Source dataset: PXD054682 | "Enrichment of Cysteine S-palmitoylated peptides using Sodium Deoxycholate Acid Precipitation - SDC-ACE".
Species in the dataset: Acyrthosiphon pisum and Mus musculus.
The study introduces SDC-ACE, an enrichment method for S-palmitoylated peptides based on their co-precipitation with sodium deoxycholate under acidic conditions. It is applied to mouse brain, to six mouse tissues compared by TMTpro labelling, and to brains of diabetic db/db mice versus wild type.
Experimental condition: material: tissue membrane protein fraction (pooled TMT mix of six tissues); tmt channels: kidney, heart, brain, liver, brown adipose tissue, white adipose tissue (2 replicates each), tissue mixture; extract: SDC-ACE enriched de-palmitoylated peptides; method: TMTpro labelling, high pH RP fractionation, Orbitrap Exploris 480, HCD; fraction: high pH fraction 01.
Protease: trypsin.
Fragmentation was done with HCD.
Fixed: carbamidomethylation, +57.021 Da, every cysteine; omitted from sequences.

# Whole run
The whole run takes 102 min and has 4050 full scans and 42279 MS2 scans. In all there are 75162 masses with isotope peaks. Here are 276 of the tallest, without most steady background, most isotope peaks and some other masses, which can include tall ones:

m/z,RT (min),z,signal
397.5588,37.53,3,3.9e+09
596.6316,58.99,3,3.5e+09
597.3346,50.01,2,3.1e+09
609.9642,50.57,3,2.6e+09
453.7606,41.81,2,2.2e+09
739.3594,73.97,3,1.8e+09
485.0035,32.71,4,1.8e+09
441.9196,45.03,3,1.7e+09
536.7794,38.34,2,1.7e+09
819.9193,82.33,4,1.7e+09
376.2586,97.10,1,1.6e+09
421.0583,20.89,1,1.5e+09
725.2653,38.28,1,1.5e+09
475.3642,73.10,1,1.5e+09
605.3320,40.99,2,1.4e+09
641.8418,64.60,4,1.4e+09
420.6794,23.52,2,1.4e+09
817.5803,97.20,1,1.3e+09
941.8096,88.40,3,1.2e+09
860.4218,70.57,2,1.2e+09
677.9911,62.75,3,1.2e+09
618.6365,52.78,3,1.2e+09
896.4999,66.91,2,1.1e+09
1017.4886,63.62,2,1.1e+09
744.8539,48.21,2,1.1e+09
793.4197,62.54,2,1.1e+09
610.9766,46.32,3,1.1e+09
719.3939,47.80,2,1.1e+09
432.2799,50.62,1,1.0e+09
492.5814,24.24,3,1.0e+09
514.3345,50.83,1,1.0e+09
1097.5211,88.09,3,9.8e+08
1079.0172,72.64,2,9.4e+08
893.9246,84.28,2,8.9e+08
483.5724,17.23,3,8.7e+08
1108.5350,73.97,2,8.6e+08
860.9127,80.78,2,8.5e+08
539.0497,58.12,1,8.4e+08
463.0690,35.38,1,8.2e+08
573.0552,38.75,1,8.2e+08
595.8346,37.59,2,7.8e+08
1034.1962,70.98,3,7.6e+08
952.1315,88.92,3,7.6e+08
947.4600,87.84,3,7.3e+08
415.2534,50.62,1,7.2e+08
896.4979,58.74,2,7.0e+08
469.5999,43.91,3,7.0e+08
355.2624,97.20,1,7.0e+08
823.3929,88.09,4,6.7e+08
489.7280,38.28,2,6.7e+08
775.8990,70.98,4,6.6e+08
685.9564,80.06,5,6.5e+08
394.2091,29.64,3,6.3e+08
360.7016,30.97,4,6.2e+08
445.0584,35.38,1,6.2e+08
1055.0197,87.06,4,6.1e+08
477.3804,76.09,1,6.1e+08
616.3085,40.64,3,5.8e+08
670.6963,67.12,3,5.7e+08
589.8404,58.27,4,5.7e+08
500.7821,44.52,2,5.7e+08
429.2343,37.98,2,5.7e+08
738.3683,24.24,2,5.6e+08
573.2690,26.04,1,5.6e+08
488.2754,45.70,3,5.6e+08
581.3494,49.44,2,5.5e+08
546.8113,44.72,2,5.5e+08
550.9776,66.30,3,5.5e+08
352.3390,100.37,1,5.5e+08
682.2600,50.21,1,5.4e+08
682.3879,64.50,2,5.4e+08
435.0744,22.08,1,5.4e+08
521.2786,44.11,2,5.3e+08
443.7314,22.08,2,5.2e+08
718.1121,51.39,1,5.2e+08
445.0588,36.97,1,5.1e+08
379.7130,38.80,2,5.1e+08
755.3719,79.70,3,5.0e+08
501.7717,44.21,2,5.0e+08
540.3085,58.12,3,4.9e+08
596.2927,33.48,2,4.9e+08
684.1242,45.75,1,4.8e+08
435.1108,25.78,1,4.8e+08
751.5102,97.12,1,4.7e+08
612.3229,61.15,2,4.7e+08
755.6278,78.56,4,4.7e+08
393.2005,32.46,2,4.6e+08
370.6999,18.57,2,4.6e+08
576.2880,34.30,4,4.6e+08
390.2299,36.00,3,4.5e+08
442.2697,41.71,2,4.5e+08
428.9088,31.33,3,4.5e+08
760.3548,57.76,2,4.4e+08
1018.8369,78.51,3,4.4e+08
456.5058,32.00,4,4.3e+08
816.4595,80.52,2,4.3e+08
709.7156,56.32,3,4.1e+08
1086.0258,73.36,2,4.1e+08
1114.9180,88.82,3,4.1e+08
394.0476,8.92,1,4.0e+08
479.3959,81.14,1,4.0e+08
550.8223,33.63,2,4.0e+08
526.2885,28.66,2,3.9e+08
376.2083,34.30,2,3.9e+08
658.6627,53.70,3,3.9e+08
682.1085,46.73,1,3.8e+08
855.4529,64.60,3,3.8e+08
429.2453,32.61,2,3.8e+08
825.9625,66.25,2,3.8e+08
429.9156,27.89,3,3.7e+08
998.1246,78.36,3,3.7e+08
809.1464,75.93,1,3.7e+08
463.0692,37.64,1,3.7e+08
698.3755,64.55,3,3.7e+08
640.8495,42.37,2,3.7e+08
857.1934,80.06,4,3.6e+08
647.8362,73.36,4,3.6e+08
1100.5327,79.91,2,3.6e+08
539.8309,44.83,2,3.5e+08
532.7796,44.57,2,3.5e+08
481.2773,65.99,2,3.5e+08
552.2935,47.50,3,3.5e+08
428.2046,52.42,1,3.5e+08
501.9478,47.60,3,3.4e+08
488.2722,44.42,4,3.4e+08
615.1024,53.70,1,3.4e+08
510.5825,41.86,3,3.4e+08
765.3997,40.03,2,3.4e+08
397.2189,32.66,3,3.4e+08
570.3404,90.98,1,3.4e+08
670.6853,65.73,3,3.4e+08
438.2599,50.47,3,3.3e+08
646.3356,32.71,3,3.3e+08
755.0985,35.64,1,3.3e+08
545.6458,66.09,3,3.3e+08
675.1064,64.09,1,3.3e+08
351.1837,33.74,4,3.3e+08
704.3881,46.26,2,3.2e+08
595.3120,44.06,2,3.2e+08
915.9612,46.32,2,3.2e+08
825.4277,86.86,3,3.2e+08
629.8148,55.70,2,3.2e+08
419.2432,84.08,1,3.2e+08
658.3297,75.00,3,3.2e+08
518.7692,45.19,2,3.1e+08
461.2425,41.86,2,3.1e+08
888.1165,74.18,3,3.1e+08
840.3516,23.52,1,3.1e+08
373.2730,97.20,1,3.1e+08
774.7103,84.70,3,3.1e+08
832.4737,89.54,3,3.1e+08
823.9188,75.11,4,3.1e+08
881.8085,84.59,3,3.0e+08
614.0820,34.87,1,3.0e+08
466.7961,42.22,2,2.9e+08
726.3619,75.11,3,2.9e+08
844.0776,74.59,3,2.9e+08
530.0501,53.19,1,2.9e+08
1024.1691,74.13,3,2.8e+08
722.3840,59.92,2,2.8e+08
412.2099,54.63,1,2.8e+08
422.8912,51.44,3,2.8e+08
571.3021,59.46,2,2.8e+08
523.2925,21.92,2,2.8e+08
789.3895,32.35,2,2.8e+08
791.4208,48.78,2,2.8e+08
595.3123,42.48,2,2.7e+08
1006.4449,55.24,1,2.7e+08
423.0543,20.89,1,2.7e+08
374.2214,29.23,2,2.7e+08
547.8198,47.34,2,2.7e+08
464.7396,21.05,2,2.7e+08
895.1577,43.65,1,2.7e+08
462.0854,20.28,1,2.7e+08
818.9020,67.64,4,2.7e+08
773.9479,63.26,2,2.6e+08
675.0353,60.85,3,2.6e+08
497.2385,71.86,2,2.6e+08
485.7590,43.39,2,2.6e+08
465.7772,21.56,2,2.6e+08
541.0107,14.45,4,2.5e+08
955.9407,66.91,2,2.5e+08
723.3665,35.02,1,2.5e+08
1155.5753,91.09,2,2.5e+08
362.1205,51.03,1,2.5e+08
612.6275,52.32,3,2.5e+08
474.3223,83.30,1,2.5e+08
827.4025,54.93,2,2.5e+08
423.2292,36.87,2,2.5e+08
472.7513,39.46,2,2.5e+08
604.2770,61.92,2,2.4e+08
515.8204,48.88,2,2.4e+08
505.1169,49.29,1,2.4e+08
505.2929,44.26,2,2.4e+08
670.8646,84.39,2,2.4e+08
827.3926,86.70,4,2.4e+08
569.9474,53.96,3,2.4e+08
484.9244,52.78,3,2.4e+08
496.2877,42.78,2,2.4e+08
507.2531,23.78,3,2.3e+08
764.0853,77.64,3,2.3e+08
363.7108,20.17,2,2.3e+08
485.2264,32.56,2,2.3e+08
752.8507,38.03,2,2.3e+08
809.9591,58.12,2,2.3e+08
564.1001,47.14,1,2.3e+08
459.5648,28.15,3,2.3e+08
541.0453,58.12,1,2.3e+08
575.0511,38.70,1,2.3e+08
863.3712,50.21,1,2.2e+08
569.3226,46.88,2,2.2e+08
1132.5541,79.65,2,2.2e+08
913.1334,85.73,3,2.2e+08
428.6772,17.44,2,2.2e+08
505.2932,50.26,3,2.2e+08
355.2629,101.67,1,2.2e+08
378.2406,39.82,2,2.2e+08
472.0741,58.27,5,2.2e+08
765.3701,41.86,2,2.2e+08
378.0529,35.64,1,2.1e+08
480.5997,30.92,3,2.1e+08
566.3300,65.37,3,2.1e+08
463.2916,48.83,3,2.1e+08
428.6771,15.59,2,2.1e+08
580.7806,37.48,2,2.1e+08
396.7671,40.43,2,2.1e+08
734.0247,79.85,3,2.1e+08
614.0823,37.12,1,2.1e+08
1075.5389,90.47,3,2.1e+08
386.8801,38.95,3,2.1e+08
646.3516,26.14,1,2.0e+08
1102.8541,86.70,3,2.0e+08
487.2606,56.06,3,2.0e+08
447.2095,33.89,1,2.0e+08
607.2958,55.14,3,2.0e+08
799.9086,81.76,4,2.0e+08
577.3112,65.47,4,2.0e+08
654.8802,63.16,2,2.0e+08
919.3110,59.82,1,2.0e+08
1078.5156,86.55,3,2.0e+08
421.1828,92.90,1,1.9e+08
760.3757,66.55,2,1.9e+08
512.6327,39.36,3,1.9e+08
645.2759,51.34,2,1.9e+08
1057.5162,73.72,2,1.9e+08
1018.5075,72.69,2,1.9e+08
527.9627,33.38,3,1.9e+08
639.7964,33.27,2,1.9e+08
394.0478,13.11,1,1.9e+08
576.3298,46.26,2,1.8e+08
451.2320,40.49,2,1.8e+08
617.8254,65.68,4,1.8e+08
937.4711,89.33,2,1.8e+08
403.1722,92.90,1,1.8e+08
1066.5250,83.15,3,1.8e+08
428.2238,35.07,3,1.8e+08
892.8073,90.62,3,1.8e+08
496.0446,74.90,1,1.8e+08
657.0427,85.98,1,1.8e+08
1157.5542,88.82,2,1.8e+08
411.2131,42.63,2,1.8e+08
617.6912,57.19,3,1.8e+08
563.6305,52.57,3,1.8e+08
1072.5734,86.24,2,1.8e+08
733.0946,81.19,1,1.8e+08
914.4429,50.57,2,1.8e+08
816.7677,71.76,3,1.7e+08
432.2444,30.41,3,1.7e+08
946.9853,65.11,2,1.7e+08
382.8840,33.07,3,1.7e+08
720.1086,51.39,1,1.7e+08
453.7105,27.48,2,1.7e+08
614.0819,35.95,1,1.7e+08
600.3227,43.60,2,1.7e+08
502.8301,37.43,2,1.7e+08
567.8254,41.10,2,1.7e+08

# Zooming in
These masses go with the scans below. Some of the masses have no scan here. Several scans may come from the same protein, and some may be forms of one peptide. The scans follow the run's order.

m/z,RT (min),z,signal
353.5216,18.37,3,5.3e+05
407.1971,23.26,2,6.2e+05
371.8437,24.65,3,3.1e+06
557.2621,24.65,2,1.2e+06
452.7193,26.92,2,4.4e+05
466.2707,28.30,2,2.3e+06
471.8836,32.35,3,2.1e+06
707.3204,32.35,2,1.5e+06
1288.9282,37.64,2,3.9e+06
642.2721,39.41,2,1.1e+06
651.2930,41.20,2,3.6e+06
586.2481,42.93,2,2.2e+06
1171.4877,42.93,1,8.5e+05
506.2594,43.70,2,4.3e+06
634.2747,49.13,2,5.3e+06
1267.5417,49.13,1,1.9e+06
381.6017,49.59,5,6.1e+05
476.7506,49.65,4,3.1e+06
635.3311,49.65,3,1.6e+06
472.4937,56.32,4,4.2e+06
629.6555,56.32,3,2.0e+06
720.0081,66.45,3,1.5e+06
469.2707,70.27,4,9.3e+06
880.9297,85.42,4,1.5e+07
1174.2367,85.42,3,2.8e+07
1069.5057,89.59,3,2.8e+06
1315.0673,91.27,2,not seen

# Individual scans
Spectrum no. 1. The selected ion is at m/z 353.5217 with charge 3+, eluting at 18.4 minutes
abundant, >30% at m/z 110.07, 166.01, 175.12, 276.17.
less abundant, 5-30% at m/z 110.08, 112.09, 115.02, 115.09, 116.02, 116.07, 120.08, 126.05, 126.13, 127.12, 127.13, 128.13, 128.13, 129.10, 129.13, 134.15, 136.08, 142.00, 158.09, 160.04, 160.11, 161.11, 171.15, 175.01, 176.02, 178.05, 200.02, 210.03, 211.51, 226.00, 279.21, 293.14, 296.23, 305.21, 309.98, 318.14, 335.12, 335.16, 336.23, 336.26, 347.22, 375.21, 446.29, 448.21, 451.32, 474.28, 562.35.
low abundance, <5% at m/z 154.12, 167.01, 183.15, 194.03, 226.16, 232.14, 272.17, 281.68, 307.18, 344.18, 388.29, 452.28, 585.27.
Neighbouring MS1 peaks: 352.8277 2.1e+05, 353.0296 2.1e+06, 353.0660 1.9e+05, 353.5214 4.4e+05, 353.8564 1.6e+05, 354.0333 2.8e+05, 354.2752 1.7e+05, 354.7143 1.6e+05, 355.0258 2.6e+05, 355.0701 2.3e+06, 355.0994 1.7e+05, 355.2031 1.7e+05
Sequence: RFAVHGDTR
Confidence: almost certain, 98%
From: Tubulin polymerization-promoting protein (Tppp, Q7TQD2)
Fragment assignments:
- immonium H, 110.07
- y2, 276.17
- y1, 175.12
- a4, 446.29
- b4, 474.28
- y4, 448.21
- b3, 375.21
- y1-NH3, 158.09
- immonium R-NH3, 112.09
- a3, 347.22
- immonium F, 120.08
- y5++, 293.14
- y5, 585.27

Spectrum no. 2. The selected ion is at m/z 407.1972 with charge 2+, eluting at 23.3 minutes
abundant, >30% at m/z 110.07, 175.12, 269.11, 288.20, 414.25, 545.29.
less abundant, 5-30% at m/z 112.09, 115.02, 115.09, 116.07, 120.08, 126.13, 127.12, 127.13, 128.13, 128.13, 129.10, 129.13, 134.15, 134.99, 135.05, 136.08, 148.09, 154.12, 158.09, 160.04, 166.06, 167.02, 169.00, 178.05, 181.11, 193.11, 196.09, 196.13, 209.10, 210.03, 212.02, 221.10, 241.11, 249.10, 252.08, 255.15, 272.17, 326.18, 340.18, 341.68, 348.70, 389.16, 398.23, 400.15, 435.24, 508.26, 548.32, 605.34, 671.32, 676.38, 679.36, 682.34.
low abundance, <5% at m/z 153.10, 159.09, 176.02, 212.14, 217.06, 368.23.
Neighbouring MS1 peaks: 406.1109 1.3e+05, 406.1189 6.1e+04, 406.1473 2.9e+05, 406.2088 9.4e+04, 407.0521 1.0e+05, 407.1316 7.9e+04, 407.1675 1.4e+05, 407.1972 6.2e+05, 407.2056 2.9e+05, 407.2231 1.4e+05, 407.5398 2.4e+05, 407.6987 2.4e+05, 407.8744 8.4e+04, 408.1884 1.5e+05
Sequence: MHMAAPR
Confidence: almost certain, 98%
From: NADH dehydrogenase [ubiquinone] iron-sulfur protein 7, mitochondrial (Ndufs7, Q9DC70)
Fragment assignments:
- immonium H, 110.07
- y5, 545.29
- b2, 269.11
- y4, 414.25
- y1, 175.12
- y2-NH3, 255.15
- y6++, 341.68
- a2, 241.11
- y6, 682.34
- y2, 272.17
- y1-NH3, 158.09
- immonium R-NH3, 112.09
- y3-NH3, 326.18
- b3, 400.15

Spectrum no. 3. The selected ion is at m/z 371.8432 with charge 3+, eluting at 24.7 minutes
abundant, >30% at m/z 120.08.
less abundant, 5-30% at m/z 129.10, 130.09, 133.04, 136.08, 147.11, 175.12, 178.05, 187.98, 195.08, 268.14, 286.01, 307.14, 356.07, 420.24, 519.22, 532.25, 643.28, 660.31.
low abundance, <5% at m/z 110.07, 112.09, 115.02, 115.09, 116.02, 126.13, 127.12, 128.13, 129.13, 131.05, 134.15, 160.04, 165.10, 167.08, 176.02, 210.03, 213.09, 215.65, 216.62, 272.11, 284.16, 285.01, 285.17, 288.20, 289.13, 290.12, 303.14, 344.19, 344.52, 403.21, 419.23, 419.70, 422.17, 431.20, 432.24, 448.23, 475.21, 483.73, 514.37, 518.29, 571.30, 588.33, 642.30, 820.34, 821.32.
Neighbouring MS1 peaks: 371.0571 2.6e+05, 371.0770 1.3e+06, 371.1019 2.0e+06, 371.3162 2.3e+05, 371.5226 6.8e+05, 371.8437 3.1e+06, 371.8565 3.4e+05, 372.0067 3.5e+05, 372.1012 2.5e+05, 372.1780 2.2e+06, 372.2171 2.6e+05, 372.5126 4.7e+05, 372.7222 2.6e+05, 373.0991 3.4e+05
Sequence: FQRYPDCK
Confidence: almost certain, 99%
From: Cysteine sulfinic acid decarboxylase (Csad, Q9DBE0)
Fragment assignments:
- immonium F, 120.08
- y2, 307.14
- y1-H2O, 129.10
- immonium Y, 136.08
- y1, 147.11
- immonium C(cam), 133.04
- y1-NH3, 130.09
- y4, 519.22
- RYPD internal, 532.25
- y2-H2O, 289.13
- y7-NH3++, 475.21
- y2-NH3, 290.12
- b3, 432.24
- QR internal, 285.17
- immonium R-NH3, 112.09
- y7++, 483.73
- y3, 422.17
- PD internal, 213.09
- QRY internal, 448.23
- y6++, 419.70
- b3++, 216.62

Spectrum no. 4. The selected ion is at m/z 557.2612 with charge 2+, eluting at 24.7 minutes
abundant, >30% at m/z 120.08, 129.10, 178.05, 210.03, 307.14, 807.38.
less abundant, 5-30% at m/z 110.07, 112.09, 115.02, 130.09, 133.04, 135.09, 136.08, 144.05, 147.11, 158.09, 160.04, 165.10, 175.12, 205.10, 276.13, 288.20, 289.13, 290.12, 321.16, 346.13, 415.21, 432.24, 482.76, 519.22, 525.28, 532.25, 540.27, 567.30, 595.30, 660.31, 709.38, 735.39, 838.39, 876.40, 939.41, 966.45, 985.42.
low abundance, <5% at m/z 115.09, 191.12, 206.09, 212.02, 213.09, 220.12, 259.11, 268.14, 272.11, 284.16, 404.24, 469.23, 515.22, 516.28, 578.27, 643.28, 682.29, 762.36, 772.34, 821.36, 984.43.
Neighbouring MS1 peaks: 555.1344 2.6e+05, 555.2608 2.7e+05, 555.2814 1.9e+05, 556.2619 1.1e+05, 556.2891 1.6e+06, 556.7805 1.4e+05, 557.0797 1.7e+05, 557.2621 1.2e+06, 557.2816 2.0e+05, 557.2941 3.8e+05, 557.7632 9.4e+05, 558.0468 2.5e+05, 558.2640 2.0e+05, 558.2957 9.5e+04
Same neutral mass as scan 3, in a different charge state and at about the same time. Shared peaks include that scan's b3, y1, y2 and y4.
Sequence: FQRYPDCK
Confidence: almost certain, 99%
From: Cysteine sulfinic acid decarboxylase (Csad, Q9DBE0)
Fragment assignments:
- b6, 807.38
- immonium F, 120.08
- y2, 307.14
- y1-H2O, 129.10
- b3, 432.24
- y1-NH3, 130.09
- y1, 147.11
- immonium C(cam), 133.04
- immonium Y, 136.08
- b4, 595.30
- y2-NH3, 290.12
- y2-H2O, 289.13
- a4, 567.30
- y6, 838.39
- y7, 966.45
- b2, 276.13
- b3-NH3, 415.21
- y4, 519.22
- immonium R-NH3, 112.09
- RYPD internal, 532.25
- y6-NH3, 821.36
- PD internal, 213.09
- y5, 682.29
- b2-NH3, 259.11
- b4-NH3, 578.27
- a3, 404.24

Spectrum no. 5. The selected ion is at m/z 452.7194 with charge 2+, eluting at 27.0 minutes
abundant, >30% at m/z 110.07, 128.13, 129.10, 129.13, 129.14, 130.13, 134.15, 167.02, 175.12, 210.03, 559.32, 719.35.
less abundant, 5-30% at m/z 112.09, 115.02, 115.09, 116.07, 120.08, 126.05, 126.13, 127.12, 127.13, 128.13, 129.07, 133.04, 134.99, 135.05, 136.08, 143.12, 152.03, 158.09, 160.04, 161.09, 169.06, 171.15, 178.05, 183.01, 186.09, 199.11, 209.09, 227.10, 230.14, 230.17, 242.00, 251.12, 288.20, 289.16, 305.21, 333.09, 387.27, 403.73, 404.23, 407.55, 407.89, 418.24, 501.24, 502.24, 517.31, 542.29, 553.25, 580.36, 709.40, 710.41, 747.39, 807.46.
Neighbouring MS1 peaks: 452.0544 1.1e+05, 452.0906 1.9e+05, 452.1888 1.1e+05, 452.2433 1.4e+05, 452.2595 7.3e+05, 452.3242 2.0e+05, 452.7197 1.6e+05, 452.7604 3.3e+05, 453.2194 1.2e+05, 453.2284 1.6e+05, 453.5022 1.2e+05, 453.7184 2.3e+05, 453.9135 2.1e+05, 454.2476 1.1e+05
Sequence: no peptide assigned

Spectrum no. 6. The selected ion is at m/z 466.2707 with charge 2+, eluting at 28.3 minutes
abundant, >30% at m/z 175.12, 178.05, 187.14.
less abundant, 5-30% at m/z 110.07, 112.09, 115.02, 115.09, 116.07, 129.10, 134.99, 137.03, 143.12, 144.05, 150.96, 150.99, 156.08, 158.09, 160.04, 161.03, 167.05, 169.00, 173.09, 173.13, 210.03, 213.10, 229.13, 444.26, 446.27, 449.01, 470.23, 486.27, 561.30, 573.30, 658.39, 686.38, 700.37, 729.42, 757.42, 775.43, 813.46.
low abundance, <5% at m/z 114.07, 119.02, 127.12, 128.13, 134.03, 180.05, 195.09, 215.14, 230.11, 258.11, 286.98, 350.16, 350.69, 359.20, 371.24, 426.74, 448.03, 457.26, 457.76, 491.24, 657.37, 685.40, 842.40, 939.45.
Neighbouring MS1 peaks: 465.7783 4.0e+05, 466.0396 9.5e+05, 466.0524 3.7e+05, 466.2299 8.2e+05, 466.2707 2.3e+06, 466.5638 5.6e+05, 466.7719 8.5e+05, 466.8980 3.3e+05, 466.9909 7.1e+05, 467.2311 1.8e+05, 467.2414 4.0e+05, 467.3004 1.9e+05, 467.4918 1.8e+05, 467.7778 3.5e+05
Sequence: TLRDSLAR
Confidence: almost certain, 99%
From: Pendrin (Slc26a4, Q9R155)
Fragment assignments:
- a2, 187.14
- y1, 175.12
- y6-NH3, 700.37
- y5, 561.30
- y4, 446.27
- b6, 686.38
- a7, 729.42
- b7, 757.42
- y1-NH3, 158.09
- a6, 658.39
- y7-NH3, 813.46
- b5, 573.30
- immonium R-NH3, 112.09
- b4, 486.27
- y2-NH3, 229.13
- y6-NH3++, 350.69
- b2, 215.14
- y6++, 359.20
- p-NH3++, 457.76
- p-H2O++, 457.26
- b3, 371.24

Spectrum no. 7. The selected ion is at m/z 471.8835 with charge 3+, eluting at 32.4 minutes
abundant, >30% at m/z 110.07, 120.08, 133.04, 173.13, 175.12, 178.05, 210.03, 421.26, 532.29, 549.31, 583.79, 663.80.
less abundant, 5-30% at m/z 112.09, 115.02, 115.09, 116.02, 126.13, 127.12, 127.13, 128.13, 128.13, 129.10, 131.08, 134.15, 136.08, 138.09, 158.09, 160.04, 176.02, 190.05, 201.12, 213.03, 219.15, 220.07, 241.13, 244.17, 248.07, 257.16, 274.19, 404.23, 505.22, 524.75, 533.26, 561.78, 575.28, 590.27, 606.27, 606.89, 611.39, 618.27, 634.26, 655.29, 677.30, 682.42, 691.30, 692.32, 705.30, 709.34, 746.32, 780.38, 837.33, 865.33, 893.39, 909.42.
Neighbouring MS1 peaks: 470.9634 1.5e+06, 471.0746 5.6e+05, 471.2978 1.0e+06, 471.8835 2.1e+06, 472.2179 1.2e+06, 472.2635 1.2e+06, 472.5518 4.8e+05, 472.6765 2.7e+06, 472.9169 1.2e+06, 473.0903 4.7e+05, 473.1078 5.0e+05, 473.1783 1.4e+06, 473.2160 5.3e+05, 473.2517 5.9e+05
Sequence: SCTREACQFVR
Confidence: almost certain, 99%
From: Palmitoyl thioesterase CPT1C (Cpt1c, Q8BGD5)
Fragment assignments:
- y9++, 583.79
- y1, 175.12
- y3, 421.26
- y10++, 663.80
- y4, 549.31
- immonium C(cam), 133.04
- immonium F, 120.08
- y4-NH3, 532.29
- y2, 274.19
- y5, 709.34
- b6, 705.30
- y7, 909.42
- y9-NH3++, 575.28
- a6, 677.30
- y6, 780.38
- y1-NH3, 158.09
- b2, 248.07
- y2-NH3, 257.16
- y10-NH3++, 655.29
- y8-NH3++, 524.75
- y8++, 533.26
- b5, 634.26
- a2, 220.07
- y5-NH3, 692.32
- immonium R-NH3, 112.09
- b7, 865.33
- y3-NH3, 404.23
- a7, 837.33
- a5, 606.27
- b4, 505.22

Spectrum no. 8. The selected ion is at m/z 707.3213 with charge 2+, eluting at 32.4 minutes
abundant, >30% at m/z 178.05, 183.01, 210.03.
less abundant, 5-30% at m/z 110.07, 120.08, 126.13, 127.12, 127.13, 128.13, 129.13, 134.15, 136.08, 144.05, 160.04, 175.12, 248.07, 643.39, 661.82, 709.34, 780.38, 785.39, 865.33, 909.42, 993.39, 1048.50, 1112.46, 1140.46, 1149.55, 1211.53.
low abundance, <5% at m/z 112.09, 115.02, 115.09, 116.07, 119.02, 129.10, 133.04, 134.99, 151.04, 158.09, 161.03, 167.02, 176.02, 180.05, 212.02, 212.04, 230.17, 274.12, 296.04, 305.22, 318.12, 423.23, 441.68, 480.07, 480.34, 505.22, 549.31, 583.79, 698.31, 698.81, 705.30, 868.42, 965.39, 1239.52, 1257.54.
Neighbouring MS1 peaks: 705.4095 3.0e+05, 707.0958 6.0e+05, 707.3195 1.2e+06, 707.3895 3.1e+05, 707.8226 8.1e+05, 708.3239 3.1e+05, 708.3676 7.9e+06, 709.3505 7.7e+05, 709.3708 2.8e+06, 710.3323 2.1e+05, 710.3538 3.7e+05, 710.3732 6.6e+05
The same neutral mass as scan 7, at another charge and at about the same time. Shared peaks include scan 7's b6, b7, y1, y4, y5, y6, y7 and y9++.
Sequence: SCTREACQFVR
Confidence: almost certain, 99%
From: Palmitoyl thioesterase CPT1C (Cpt1c, Q8BGD5)
Fragment assignments:
- y1, 175.12
- y7, 909.42
- y6, 780.38
- y9-NH3, 1149.55
- b8, 993.39
- a10, 1211.53
- immonium F, 120.08
- y8-NH3, 1048.50
- b9, 1140.46
- b2, 248.07
- a9, 1112.46
- b7, 865.33
- y5, 709.34
- y1-NH3, 158.09
- a8, 965.39
- p-H2O++, 698.31
- p-NH3++, 698.81
- b10, 1239.52
- y9++, 583.79
- immonium R-NH3, 112.09
- immonium C(cam), 133.04
- b4, 505.22
- b6, 705.30
- y4, 549.31

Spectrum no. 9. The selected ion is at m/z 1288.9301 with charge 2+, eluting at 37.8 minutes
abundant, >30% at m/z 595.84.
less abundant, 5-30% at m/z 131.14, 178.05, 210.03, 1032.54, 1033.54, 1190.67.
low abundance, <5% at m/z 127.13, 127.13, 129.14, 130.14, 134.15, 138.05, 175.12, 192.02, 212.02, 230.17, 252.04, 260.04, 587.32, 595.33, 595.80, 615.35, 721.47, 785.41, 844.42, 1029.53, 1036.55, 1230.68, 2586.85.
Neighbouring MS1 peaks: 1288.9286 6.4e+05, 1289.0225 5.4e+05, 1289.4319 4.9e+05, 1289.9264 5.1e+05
Sequence: no confident match

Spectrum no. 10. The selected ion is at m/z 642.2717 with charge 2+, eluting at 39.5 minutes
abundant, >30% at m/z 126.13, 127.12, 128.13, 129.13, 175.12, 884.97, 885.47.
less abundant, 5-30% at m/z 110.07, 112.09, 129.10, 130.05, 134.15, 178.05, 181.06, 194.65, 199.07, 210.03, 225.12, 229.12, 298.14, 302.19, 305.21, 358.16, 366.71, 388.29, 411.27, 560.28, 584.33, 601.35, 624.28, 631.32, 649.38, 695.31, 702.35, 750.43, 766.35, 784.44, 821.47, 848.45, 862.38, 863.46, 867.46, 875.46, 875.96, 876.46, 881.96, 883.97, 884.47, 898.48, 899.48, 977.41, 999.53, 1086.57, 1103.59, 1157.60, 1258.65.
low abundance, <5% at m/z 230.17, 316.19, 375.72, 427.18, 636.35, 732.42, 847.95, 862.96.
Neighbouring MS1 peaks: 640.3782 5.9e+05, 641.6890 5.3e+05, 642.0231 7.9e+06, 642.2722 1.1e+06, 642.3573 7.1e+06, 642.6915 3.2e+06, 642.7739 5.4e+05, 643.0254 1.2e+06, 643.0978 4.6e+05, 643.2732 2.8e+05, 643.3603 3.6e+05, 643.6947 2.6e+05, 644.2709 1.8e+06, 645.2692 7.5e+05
Sequence: [+42.0106]-SLDCAAGSTM[+15.9949]GR
Confidence: highly likely, 90%
From: Dehydrogenase/reductase SDR family member 6 (Bdh2, G3UWD3)
Fragment assignments:
- y1, 175.12
- y7-CH4SO, 631.32
- y6-CH4SO, 560.28
- y7, 695.31
- y8-CH4SO, 702.35
- y6, 624.28
- b2-H2O, 225.12
- immonium R-NH3, 112.09
- y9-CH4SO, 862.38
- y8, 766.35
- b1, 130.05
- b3, 358.16
- y10-CH4SO, 977.41

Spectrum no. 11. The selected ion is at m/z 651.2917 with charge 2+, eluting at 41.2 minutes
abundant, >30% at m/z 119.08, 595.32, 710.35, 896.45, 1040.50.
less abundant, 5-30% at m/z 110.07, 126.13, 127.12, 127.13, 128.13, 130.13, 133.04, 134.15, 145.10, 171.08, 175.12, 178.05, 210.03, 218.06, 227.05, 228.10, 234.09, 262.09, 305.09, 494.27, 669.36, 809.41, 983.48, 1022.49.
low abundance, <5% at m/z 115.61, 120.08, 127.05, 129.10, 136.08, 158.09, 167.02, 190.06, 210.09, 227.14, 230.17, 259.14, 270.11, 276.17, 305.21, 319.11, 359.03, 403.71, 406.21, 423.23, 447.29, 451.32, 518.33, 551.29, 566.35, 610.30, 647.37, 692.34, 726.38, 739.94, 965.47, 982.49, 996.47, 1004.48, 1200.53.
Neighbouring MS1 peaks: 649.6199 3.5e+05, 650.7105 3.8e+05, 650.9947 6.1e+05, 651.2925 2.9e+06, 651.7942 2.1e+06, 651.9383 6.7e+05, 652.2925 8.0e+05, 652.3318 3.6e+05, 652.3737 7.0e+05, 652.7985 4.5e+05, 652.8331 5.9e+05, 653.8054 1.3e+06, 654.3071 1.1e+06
Sequence: TCGSSVDTAFTR
Confidence: almost certain, 99%
From: Pantetheinase (Vnn1, Q9Z0K8)
Fragment assignments:
- y10, 1040.50
- y5, 595.32
- y6, 710.35
- y8, 896.45
- y9, 983.48
- b2, 262.09
- y7, 809.41
- y1, 175.12
- y10-H2O, 1022.49
- a2, 234.09
- y4, 494.27
- immonium C(cam), 133.04
- CG internal, 218.06
- CGS internal, 305.09
- y3, 423.23
- b3, 319.11
- y3-NH3, 406.21
- y2, 276.17
- y2-NH3, 259.14
- y9-H2O, 965.47
- y11, 1200.53
- CG-CO internal, 190.06
- y1-NH3, 158.09
- y6-H2O, 692.34
- immonium F, 120.08

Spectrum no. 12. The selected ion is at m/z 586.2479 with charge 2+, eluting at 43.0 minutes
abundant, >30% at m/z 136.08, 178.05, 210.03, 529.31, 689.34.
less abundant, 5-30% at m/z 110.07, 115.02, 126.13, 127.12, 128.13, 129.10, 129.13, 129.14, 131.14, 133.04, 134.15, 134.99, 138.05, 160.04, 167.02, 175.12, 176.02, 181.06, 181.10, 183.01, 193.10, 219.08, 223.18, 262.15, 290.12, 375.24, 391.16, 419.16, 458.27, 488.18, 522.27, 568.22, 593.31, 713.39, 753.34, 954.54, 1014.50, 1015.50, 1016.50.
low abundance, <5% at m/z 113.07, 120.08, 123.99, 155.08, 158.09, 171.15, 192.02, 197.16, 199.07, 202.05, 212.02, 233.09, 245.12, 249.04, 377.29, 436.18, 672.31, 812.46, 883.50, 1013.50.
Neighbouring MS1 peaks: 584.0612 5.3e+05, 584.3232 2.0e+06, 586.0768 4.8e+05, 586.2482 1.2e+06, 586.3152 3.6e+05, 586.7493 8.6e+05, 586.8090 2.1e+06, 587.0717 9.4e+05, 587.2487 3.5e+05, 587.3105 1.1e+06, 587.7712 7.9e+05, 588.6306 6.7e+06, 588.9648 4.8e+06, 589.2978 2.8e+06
Sequence: [-17.0265]-QSGYCAM[+15.9949]ISR
Confidence: almost certain, 99%
From: Complex I intermediate-associated protein 30, mitochondrial (Ndufaf1, Q9CWX2)
Fragment assignments:
- immonium Y, 136.08
- y6-CH4SO, 689.34
- y5-CH4SO, 529.31
- y1, 175.12
- y6, 753.34
- y5, 593.31
- a4, 391.16
- y2, 262.15
- y4-CH4SO, 458.27
- immonium C(cam), 133.04
- y3, 375.24
- y4, 522.27
- b4, 419.16
- b2-H2O, 181.06
- y2-NH3, 245.12
- y1-NH3, 158.09
- b2, 199.07

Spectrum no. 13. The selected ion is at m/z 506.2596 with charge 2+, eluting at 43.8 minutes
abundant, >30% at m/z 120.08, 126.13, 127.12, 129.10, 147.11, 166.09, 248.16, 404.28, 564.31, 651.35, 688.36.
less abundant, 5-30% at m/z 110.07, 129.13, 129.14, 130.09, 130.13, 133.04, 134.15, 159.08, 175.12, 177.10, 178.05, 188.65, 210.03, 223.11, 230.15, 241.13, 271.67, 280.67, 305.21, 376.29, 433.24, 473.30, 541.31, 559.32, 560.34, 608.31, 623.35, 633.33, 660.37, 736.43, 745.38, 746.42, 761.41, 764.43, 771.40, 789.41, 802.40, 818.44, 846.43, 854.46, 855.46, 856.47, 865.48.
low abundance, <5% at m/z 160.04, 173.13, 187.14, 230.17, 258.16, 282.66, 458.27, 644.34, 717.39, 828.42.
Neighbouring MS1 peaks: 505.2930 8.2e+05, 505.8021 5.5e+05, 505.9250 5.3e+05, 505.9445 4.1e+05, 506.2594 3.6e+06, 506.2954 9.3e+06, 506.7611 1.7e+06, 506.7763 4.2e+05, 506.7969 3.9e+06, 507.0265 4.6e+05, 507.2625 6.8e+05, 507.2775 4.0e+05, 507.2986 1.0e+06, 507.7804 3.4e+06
Sequence: TRLSTETGF
Confidence: almost certain, 99%
From: Ornithine transcarbamylase, mitochondrial (Otc, P11725)
Fragment assignments:
- immonium F, 120.08
- y1, 166.09
- b6, 688.36
- y2, 223.11
- a6, 660.37
- a7, 761.41
- b8, 846.43
- a8, 818.44
- b7, 789.41
- b5, 559.32
- b7-H2O, 771.40
- b2-NH3, 241.13
- b5-H2O, 541.31
- b4, 458.27
- b2, 258.16
- b8-H2O, 828.42

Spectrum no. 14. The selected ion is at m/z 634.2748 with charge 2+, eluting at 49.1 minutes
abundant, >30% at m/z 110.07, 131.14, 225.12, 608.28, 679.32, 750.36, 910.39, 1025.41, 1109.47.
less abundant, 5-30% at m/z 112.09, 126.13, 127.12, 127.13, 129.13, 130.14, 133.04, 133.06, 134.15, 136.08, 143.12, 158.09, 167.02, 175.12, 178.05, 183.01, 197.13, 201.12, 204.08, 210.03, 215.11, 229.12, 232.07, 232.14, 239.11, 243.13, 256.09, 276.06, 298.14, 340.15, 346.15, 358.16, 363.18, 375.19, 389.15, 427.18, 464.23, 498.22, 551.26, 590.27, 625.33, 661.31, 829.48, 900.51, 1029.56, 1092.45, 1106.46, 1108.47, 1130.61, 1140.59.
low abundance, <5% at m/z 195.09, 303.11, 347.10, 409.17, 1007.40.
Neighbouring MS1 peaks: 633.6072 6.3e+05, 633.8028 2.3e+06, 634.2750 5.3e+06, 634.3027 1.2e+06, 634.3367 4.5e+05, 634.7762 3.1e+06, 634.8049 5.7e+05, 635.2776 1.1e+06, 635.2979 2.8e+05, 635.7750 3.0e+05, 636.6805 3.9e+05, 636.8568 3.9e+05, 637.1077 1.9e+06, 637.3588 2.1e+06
Compared with scan 10, the neutral mass is about 15.99 Da lighter. The peaks in common include that scan's b3 and y1. Shifted by that mass: that scan's y6 to 608.28, y7 to 679.32, y8 to 750.36.
Sequence: [+42.0106]-SLDCAAGSTMGR
Confidence: almost certain, 99%
From: Dehydrogenase/reductase SDR family member 6 (Bdh2, G3UWD3)
Fragment assignments:
- y7, 679.32
- y6, 608.28
- y8, 750.36
- y9, 910.39
- b2-H2O, 225.12
- y10, 1025.41
- y1, 175.12
- LD internal, 229.12
- b3, 358.16
- immonium C(cam), 133.04
- y5, 551.26
- y2, 232.14
- y4, 464.23
- b2, 243.13
- y1-NH3, 158.09
- DC internal, 276.06
- CA-CO internal, 204.08
- y3, 363.18
- LDC internal, 389.15
- y3-NH3, 346.15
- y7-H2O, 661.31
- y2-NH3, 215.11
- y6-H2O, 590.27
- LD-CO internal, 201.12
- immonium R-NH3, 112.09
- CA internal, 232.07
- b3-H2O, 340.15
- DCA internal, 347.10
- y10-H2O, 1007.40
- CAA internal, 303.11

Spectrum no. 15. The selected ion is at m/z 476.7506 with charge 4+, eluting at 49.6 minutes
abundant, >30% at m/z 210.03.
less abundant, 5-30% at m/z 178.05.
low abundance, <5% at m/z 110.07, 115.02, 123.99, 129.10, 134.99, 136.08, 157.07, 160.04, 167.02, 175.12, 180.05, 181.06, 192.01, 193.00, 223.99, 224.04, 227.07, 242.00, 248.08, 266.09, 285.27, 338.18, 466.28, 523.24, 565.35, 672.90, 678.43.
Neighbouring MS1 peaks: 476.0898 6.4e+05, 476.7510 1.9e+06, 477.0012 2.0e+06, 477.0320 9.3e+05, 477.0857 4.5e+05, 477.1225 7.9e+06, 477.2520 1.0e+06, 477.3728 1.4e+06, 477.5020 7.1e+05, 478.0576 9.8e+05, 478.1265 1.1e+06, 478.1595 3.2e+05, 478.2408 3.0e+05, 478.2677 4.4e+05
Sequence: QDDGGSPIRHYLVKYR
Confidence: highly likely, 90%
From: Neural cell adhesion molecule 1 (Ncam1, A0A0A6YY91)
Fragment assignments:
- immonium Y, 136.08
- y10++, 672.90
- y4, 565.35
- y3, 466.28
- y5, 678.43
- immonium H, 110.07
- y1, 175.12
- b10-H2O++, 523.24
- y2, 338.18
- b2-NH3, 227.07

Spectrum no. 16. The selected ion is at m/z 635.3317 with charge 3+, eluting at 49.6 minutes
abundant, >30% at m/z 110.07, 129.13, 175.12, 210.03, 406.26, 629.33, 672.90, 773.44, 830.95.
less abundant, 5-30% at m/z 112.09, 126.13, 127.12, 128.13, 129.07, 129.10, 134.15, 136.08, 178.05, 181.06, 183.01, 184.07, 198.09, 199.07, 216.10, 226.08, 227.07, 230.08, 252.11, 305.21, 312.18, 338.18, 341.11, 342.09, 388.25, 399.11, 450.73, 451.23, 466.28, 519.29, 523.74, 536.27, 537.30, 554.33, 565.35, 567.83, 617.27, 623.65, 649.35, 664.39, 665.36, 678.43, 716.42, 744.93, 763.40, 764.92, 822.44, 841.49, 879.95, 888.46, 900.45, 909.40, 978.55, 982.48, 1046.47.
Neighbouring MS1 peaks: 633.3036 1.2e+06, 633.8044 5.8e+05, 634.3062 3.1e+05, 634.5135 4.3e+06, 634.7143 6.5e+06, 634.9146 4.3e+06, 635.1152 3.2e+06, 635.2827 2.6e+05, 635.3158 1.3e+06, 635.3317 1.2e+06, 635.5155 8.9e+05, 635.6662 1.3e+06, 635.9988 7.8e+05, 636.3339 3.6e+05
The same neutral mass as scan 15, in a different charge state and at about the same time. Recurring here: that scan's y1, y2, y3, y4, y5 and y10++.
Sequence: QDDGGSPIRHYLVKYR
Confidence: almost certain, 99%
From: Neural cell adhesion molecule 1 (Ncam1, A0A0A6YY91)
Fragment assignments:
- immonium H, 110.07
- y13++, 773.44
- y10++, 672.90
- y1, 175.12
- y14++, 830.95
- p-H2O+++, 629.33
- y5, 678.43
- y15++, 888.46
- immonium Y, 136.08
- y12++, 744.93
- y4, 565.35
- y7, 978.55
- y6, 841.49
- y10-NH3++, 664.39
- b2-NH3, 227.07
- y3, 466.28
- y11++, 716.42
- b2-H2O, 226.08
- y13-NH3++, 764.92
- b10-NH3, 1046.47
- b3-NH3, 342.09
- b9-NH3, 909.40
- y14-NH3++, 822.44
- b4-NH3, 399.11
- y8++, 567.83
- a2, 216.10
- immonium R-NH3, 112.09
- DGG internal, 230.08
- b3-H2O, 341.11
- y15-NH3++, 879.95
- b10-NH3++, 523.74
- y2, 338.18

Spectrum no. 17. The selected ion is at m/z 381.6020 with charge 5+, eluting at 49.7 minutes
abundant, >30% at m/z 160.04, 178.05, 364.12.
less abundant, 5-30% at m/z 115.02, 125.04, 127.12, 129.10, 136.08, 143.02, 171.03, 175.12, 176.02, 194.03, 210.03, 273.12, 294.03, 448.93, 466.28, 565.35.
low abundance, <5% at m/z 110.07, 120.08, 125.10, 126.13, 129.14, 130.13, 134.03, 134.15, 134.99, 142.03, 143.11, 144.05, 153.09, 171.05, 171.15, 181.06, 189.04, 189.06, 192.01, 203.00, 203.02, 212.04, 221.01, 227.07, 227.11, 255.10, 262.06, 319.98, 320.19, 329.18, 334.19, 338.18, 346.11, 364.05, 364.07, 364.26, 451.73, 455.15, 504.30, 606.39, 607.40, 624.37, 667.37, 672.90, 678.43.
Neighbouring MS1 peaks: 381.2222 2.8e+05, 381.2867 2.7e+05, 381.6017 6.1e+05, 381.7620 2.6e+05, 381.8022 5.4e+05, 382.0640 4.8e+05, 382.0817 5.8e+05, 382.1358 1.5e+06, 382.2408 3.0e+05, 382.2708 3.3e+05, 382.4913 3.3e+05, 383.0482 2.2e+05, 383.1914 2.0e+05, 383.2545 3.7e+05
The same neutral mass as scan 15, at another charge and at about the same time. The peaks in common include scan 15's y1, y2, y3, y4, y5 and y10++.
Sequence: QDDGGSPIRHYLVKYR
Confidence: highly likely, 90%
From: Neural cell adhesion molecule 1 (Ncam1, A0A0A6YY91)
Fragment assignments:
- immonium Y, 136.08
- y4, 565.35
- y3, 466.28
- y1, 175.12
- y10+++, 448.93
- y2, 338.18
- y5, 678.43
- immonium H, 110.07
- y10++, 672.90
- y9++, 624.37
- b5-H2O, 455.15
- b2-NH3, 227.07

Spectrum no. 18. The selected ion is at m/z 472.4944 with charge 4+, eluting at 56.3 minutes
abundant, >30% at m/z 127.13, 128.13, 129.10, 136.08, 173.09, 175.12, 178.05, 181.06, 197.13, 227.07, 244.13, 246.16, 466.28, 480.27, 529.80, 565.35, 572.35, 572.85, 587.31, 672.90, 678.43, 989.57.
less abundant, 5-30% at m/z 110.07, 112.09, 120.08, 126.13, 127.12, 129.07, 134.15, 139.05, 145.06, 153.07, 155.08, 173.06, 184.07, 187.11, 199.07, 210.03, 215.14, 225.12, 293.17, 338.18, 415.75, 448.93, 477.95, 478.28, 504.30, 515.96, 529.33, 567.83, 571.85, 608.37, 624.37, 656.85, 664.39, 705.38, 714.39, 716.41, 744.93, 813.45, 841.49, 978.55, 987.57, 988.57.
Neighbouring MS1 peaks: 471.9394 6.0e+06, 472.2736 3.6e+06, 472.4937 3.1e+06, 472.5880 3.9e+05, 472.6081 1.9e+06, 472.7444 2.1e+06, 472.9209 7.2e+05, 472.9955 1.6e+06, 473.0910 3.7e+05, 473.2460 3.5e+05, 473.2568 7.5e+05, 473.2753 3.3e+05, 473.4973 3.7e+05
Against scan 16, this peptide measures about 17.02 Da lighter. Shared peaks include that scan's y4, y5, y6, y7, y8++, y10++, y11++ and y12++.
Sequence: [-17.0265]-QDDGGSPIRHYLVKYR
Confidence: almost certain, 99%
From: Neural cell adhesion molecule 1 (Ncam1, A0A0A6YY91)
Fragment assignments:
- y10++, 672.90
- immonium Y, 136.08
- y4, 565.35
- y1, 175.12
- y3, 466.28
- y5, 678.43
- b2, 227.07
- y10+++, 448.93
- immonium H, 110.07
- a2, 199.07
- y6, 841.49
- y9++, 624.37
- y2, 338.18
- y11++, 716.41
- y10-NH3++, 664.39
- y13+++, 515.96
- y11+++ M+1, 478.28
- y12++, 744.93
- y7, 978.55
- y11+++, 477.95
- y8++, 567.83
- PIRH internal, 504.30
- immonium R-NH3, 112.09

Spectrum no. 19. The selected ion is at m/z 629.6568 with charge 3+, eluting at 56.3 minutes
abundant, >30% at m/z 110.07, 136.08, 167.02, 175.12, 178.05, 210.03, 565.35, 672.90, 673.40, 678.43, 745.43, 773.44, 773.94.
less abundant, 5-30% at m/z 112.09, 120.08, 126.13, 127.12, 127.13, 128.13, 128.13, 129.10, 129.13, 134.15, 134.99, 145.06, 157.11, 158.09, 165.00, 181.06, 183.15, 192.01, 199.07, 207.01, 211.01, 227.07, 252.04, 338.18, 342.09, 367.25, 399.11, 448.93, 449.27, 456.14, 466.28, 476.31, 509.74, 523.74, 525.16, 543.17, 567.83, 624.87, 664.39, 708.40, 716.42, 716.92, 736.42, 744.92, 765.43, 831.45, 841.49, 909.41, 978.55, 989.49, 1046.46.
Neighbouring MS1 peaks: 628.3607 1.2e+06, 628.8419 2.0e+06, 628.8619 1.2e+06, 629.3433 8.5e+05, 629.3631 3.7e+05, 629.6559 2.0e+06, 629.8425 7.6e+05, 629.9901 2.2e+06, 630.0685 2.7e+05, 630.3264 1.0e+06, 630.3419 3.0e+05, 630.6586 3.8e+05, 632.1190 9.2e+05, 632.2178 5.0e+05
Same neutral mass as scan 18, in a different charge state and at about the same time. Recurring here: that scan's y4, y5, y6, y7, y8++, y10++, y11++ and y12++.
Sequence: [-17.0265]-QDDGGSPIRHYLVKYR
Confidence: almost certain, 99%
From: Neural cell adhesion molecule 1 (Ncam1, A0A0A6YY91)
Fragment assignments:
- y10++ M+1, 673.40
- y10++, 672.90
- immonium Y, 136.08
- immonium H, 110.07
- y5, 678.43
- y4, 565.35
- y1, 175.12
- y13++ M+1, 773.94
- y12++ M+1, 745.43
- y13++, 773.44
- y11++ M+1, 716.92
- y6, 841.49
- b2, 227.07
- b4, 399.11
- y3, 466.28
- b9, 909.41
- y7, 978.55
- y12++, 744.92
- b10, 1046.46
- b3, 342.09
- y10-NH3++, 664.39
- y11++, 716.42
- y8++, 567.83
- a2, 199.07
- y2, 338.18
- b10++, 523.74
- immonium R-NH3, 112.09
- PIR internal, 367.25
- GS internal, 145.06
- b5, 456.14
- y1-NH3, 158.09
- y12-NH3++, 736.42
- b6, 543.17
- y1-H2O, 157.11
- b6-H2O, 525.16

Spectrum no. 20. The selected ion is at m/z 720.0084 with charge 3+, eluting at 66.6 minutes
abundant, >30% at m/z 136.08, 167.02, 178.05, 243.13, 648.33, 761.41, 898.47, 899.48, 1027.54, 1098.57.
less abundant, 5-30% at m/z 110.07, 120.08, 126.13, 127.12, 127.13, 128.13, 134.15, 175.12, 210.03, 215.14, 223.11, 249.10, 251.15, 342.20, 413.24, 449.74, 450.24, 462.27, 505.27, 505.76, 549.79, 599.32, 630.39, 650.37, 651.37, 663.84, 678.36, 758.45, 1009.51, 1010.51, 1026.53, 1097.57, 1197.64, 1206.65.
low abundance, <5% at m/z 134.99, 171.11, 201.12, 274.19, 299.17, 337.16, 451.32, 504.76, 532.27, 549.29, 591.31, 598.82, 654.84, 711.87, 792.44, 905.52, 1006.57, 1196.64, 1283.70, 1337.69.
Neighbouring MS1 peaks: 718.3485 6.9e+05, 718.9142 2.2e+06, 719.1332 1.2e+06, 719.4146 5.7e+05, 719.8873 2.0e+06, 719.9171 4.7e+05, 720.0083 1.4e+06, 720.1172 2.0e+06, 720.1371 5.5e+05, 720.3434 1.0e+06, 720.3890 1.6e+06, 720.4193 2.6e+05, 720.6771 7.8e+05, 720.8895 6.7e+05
Sequence: YSSVCSHMAETFQGSLVVR
Confidence: highly likely, 90%
From: ATP-binding cassette sub-family C member 6 (Abcc6, Q9R1S7)
Fragment assignments:
- immonium Y, 136.08
- immonium H, 110.07
- y1, 175.12
- immonium F, 120.08
- y6, 630.39
- y7, 758.45
- a2, 223.11
- y11, 1206.65
- y12, 1337.69
- y9, 1006.57
- y8, 905.52
- y2, 274.19

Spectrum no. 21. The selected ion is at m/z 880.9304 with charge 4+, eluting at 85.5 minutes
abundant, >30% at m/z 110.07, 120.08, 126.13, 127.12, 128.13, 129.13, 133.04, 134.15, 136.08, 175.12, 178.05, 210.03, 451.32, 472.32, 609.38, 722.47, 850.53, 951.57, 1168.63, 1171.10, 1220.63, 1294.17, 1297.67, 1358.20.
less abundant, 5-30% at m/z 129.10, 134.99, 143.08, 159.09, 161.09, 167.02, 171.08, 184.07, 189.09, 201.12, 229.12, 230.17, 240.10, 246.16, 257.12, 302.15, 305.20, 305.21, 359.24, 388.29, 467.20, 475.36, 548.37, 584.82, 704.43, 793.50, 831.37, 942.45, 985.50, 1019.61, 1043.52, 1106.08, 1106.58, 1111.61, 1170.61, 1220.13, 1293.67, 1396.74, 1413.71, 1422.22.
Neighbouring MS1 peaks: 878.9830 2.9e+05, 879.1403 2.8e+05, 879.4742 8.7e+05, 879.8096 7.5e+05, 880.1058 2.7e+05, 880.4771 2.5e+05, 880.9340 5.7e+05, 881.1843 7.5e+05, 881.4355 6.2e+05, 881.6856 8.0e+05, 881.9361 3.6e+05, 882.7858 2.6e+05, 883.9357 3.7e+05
Sequence: TSM[+15.9949]GGTQQQFVEGVRMEEIVEGCTGALHILAR
Confidence: almost certain, 99%
From: Catenin beta-1 (Ctnnb1, Q02248)
Fragment assignments:
- immonium H, 110.07
- y11, 1168.63
- y8, 850.53
- y5, 609.38
- y1, 175.12
- y9, 951.57
- y12, 1297.67
- immonium F, 120.08
- y22++ M+1, 1220.63
- y6, 722.47
- y4, 472.32
- immonium C(cam), 133.04
- y20++ M+1, 1106.58
- y3, 359.24
- a2, 161.09
- y5++, 305.20
- y10, 1111.61
- y7, 793.50
- y28+++, 1043.52
- y23++, 1293.67
- y2, 246.16
- y13, 1396.74
- y22++, 1220.13
- y20++, 1106.08
- VE internal, 229.12
- b2-H2O, 171.08
- b2, 189.09
- QQ internal, 257.12
- y11++, 584.82
- VE-CO internal, 201.12

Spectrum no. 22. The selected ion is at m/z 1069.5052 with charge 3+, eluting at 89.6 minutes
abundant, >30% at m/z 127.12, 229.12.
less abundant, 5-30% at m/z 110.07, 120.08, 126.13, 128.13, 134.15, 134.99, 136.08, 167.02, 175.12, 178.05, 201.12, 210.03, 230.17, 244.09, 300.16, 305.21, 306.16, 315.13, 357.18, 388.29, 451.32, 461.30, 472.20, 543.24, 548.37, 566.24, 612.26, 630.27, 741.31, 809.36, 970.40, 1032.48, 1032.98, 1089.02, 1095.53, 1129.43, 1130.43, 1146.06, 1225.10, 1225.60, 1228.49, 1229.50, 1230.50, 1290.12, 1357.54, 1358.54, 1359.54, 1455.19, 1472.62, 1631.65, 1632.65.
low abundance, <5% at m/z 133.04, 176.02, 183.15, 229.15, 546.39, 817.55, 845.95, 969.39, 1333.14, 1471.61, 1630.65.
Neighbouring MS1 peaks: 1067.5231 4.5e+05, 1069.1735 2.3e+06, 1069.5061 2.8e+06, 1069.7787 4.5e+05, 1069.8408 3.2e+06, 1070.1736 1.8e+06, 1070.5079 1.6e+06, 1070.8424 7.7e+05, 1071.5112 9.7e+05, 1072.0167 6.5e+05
Sequence: no confident match

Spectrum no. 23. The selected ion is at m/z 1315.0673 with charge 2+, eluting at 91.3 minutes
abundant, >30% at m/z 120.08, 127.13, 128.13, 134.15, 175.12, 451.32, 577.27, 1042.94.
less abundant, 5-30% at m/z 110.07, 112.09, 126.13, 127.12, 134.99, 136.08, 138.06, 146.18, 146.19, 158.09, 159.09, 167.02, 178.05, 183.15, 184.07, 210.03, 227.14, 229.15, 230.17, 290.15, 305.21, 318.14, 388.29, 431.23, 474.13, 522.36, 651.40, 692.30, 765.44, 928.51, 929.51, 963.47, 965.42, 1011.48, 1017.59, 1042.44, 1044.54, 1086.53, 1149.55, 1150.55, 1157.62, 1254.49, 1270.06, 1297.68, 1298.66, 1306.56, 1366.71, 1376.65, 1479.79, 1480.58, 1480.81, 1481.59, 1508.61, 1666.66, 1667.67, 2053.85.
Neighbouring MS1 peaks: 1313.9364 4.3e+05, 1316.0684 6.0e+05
Sequence: [+42.0106]-AGFLDNFRWPECECIDWSER
Confidence: almost certain, 99%
From: Transmembrane protein 50B (Tmem50b, Q9D1X9)
Fragment assignments:
- y4, 577.27
- y1, 175.12
- y15++ M+1, 1042.94
- immonium F, 120.08
- y11 M+1, 1481.59
- y15++, 1042.44
- y11, 1480.58
- b3, 318.14
- p-NH3++, 1306.56
- immonium W, 159.09
- b8, 963.47
- y12 M+1, 1667.67
- y12, 1666.66
- y9, 1254.49
- y7, 965.42
- a3, 290.15
- immonium R-NH3, 112.09
- y5, 692.30
- y1-NH3, 158.09
- b9 M+1, 1150.55
- b9, 1149.55
- b4, 431.23

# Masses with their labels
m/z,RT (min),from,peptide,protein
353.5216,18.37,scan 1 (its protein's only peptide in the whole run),RFAVHGDTR,Tppp (rests on one peptide)
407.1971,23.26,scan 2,MHMAAPR,Ndufs7
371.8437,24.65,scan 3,FQRYPDCK,Csad
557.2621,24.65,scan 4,FQRYPDCK,Csad
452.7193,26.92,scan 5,unknown,-
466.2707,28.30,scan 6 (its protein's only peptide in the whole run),TLRDSLAR,Slc26a4 (rests on one peptide)
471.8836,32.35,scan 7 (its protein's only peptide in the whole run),SCTREACQFVR,Cpt1c (rests on one peptide)
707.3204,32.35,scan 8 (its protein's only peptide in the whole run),SCTREACQFVR,Cpt1c (rests on one peptide)
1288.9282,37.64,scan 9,unknown,-
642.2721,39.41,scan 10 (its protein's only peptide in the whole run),[+42.0106]-SLDCAAGSTM[+15.9949]GR,Bdh2 (rests on one peptide)
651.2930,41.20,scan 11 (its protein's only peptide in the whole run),TCGSSVDTAFTR,Vnn1 (rests on one peptide)
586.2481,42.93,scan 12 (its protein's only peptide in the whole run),[-17.0265]-QSGYCAM[+15.9949]ISR,Ndufaf1 (rests on one peptide)
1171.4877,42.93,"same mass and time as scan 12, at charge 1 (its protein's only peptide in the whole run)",[-17.0265]-QSGYCAM[+15.9949]ISR,Ndufaf1 (rests on one peptide)
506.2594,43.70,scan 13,TRLSTETGF,Otc
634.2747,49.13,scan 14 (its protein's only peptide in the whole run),[+42.0106]-SLDCAAGSTMGR,Bdh2 (rests on one peptide)
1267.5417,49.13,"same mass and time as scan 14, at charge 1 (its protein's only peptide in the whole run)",[+42.0106]-SLDCAAGSTMGR,Bdh2 (rests on one peptide)
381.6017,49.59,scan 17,QDDGGSPIRHYLVKYR,Ncam1
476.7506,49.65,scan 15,QDDGGSPIRHYLVKYR,Ncam1
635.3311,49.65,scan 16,QDDGGSPIRHYLVKYR,Ncam1
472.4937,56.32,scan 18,[-17.0265]-QDDGGSPIRHYLVKYR,Ncam1
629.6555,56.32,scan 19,[-17.0265]-QDDGGSPIRHYLVKYR,Ncam1
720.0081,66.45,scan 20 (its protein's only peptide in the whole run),YSSVCSHMAETFQGSLVVR,Abcc6 (rests on one peptide)
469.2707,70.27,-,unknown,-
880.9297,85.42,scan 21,TSM[+15.9949]GGTQQQFVEGVRMEEIVEGCTGALHILAR,Ctnnb1
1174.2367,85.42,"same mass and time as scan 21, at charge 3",TSM[+15.9949]GGTQQQFVEGVRMEEIVEGCTGALHILAR,Ctnnb1
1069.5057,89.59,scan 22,unknown,-
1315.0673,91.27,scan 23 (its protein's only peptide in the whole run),[+42.0106]-AGFLDNFRWPECECIDWSER,Tmem50b (rests on one peptide)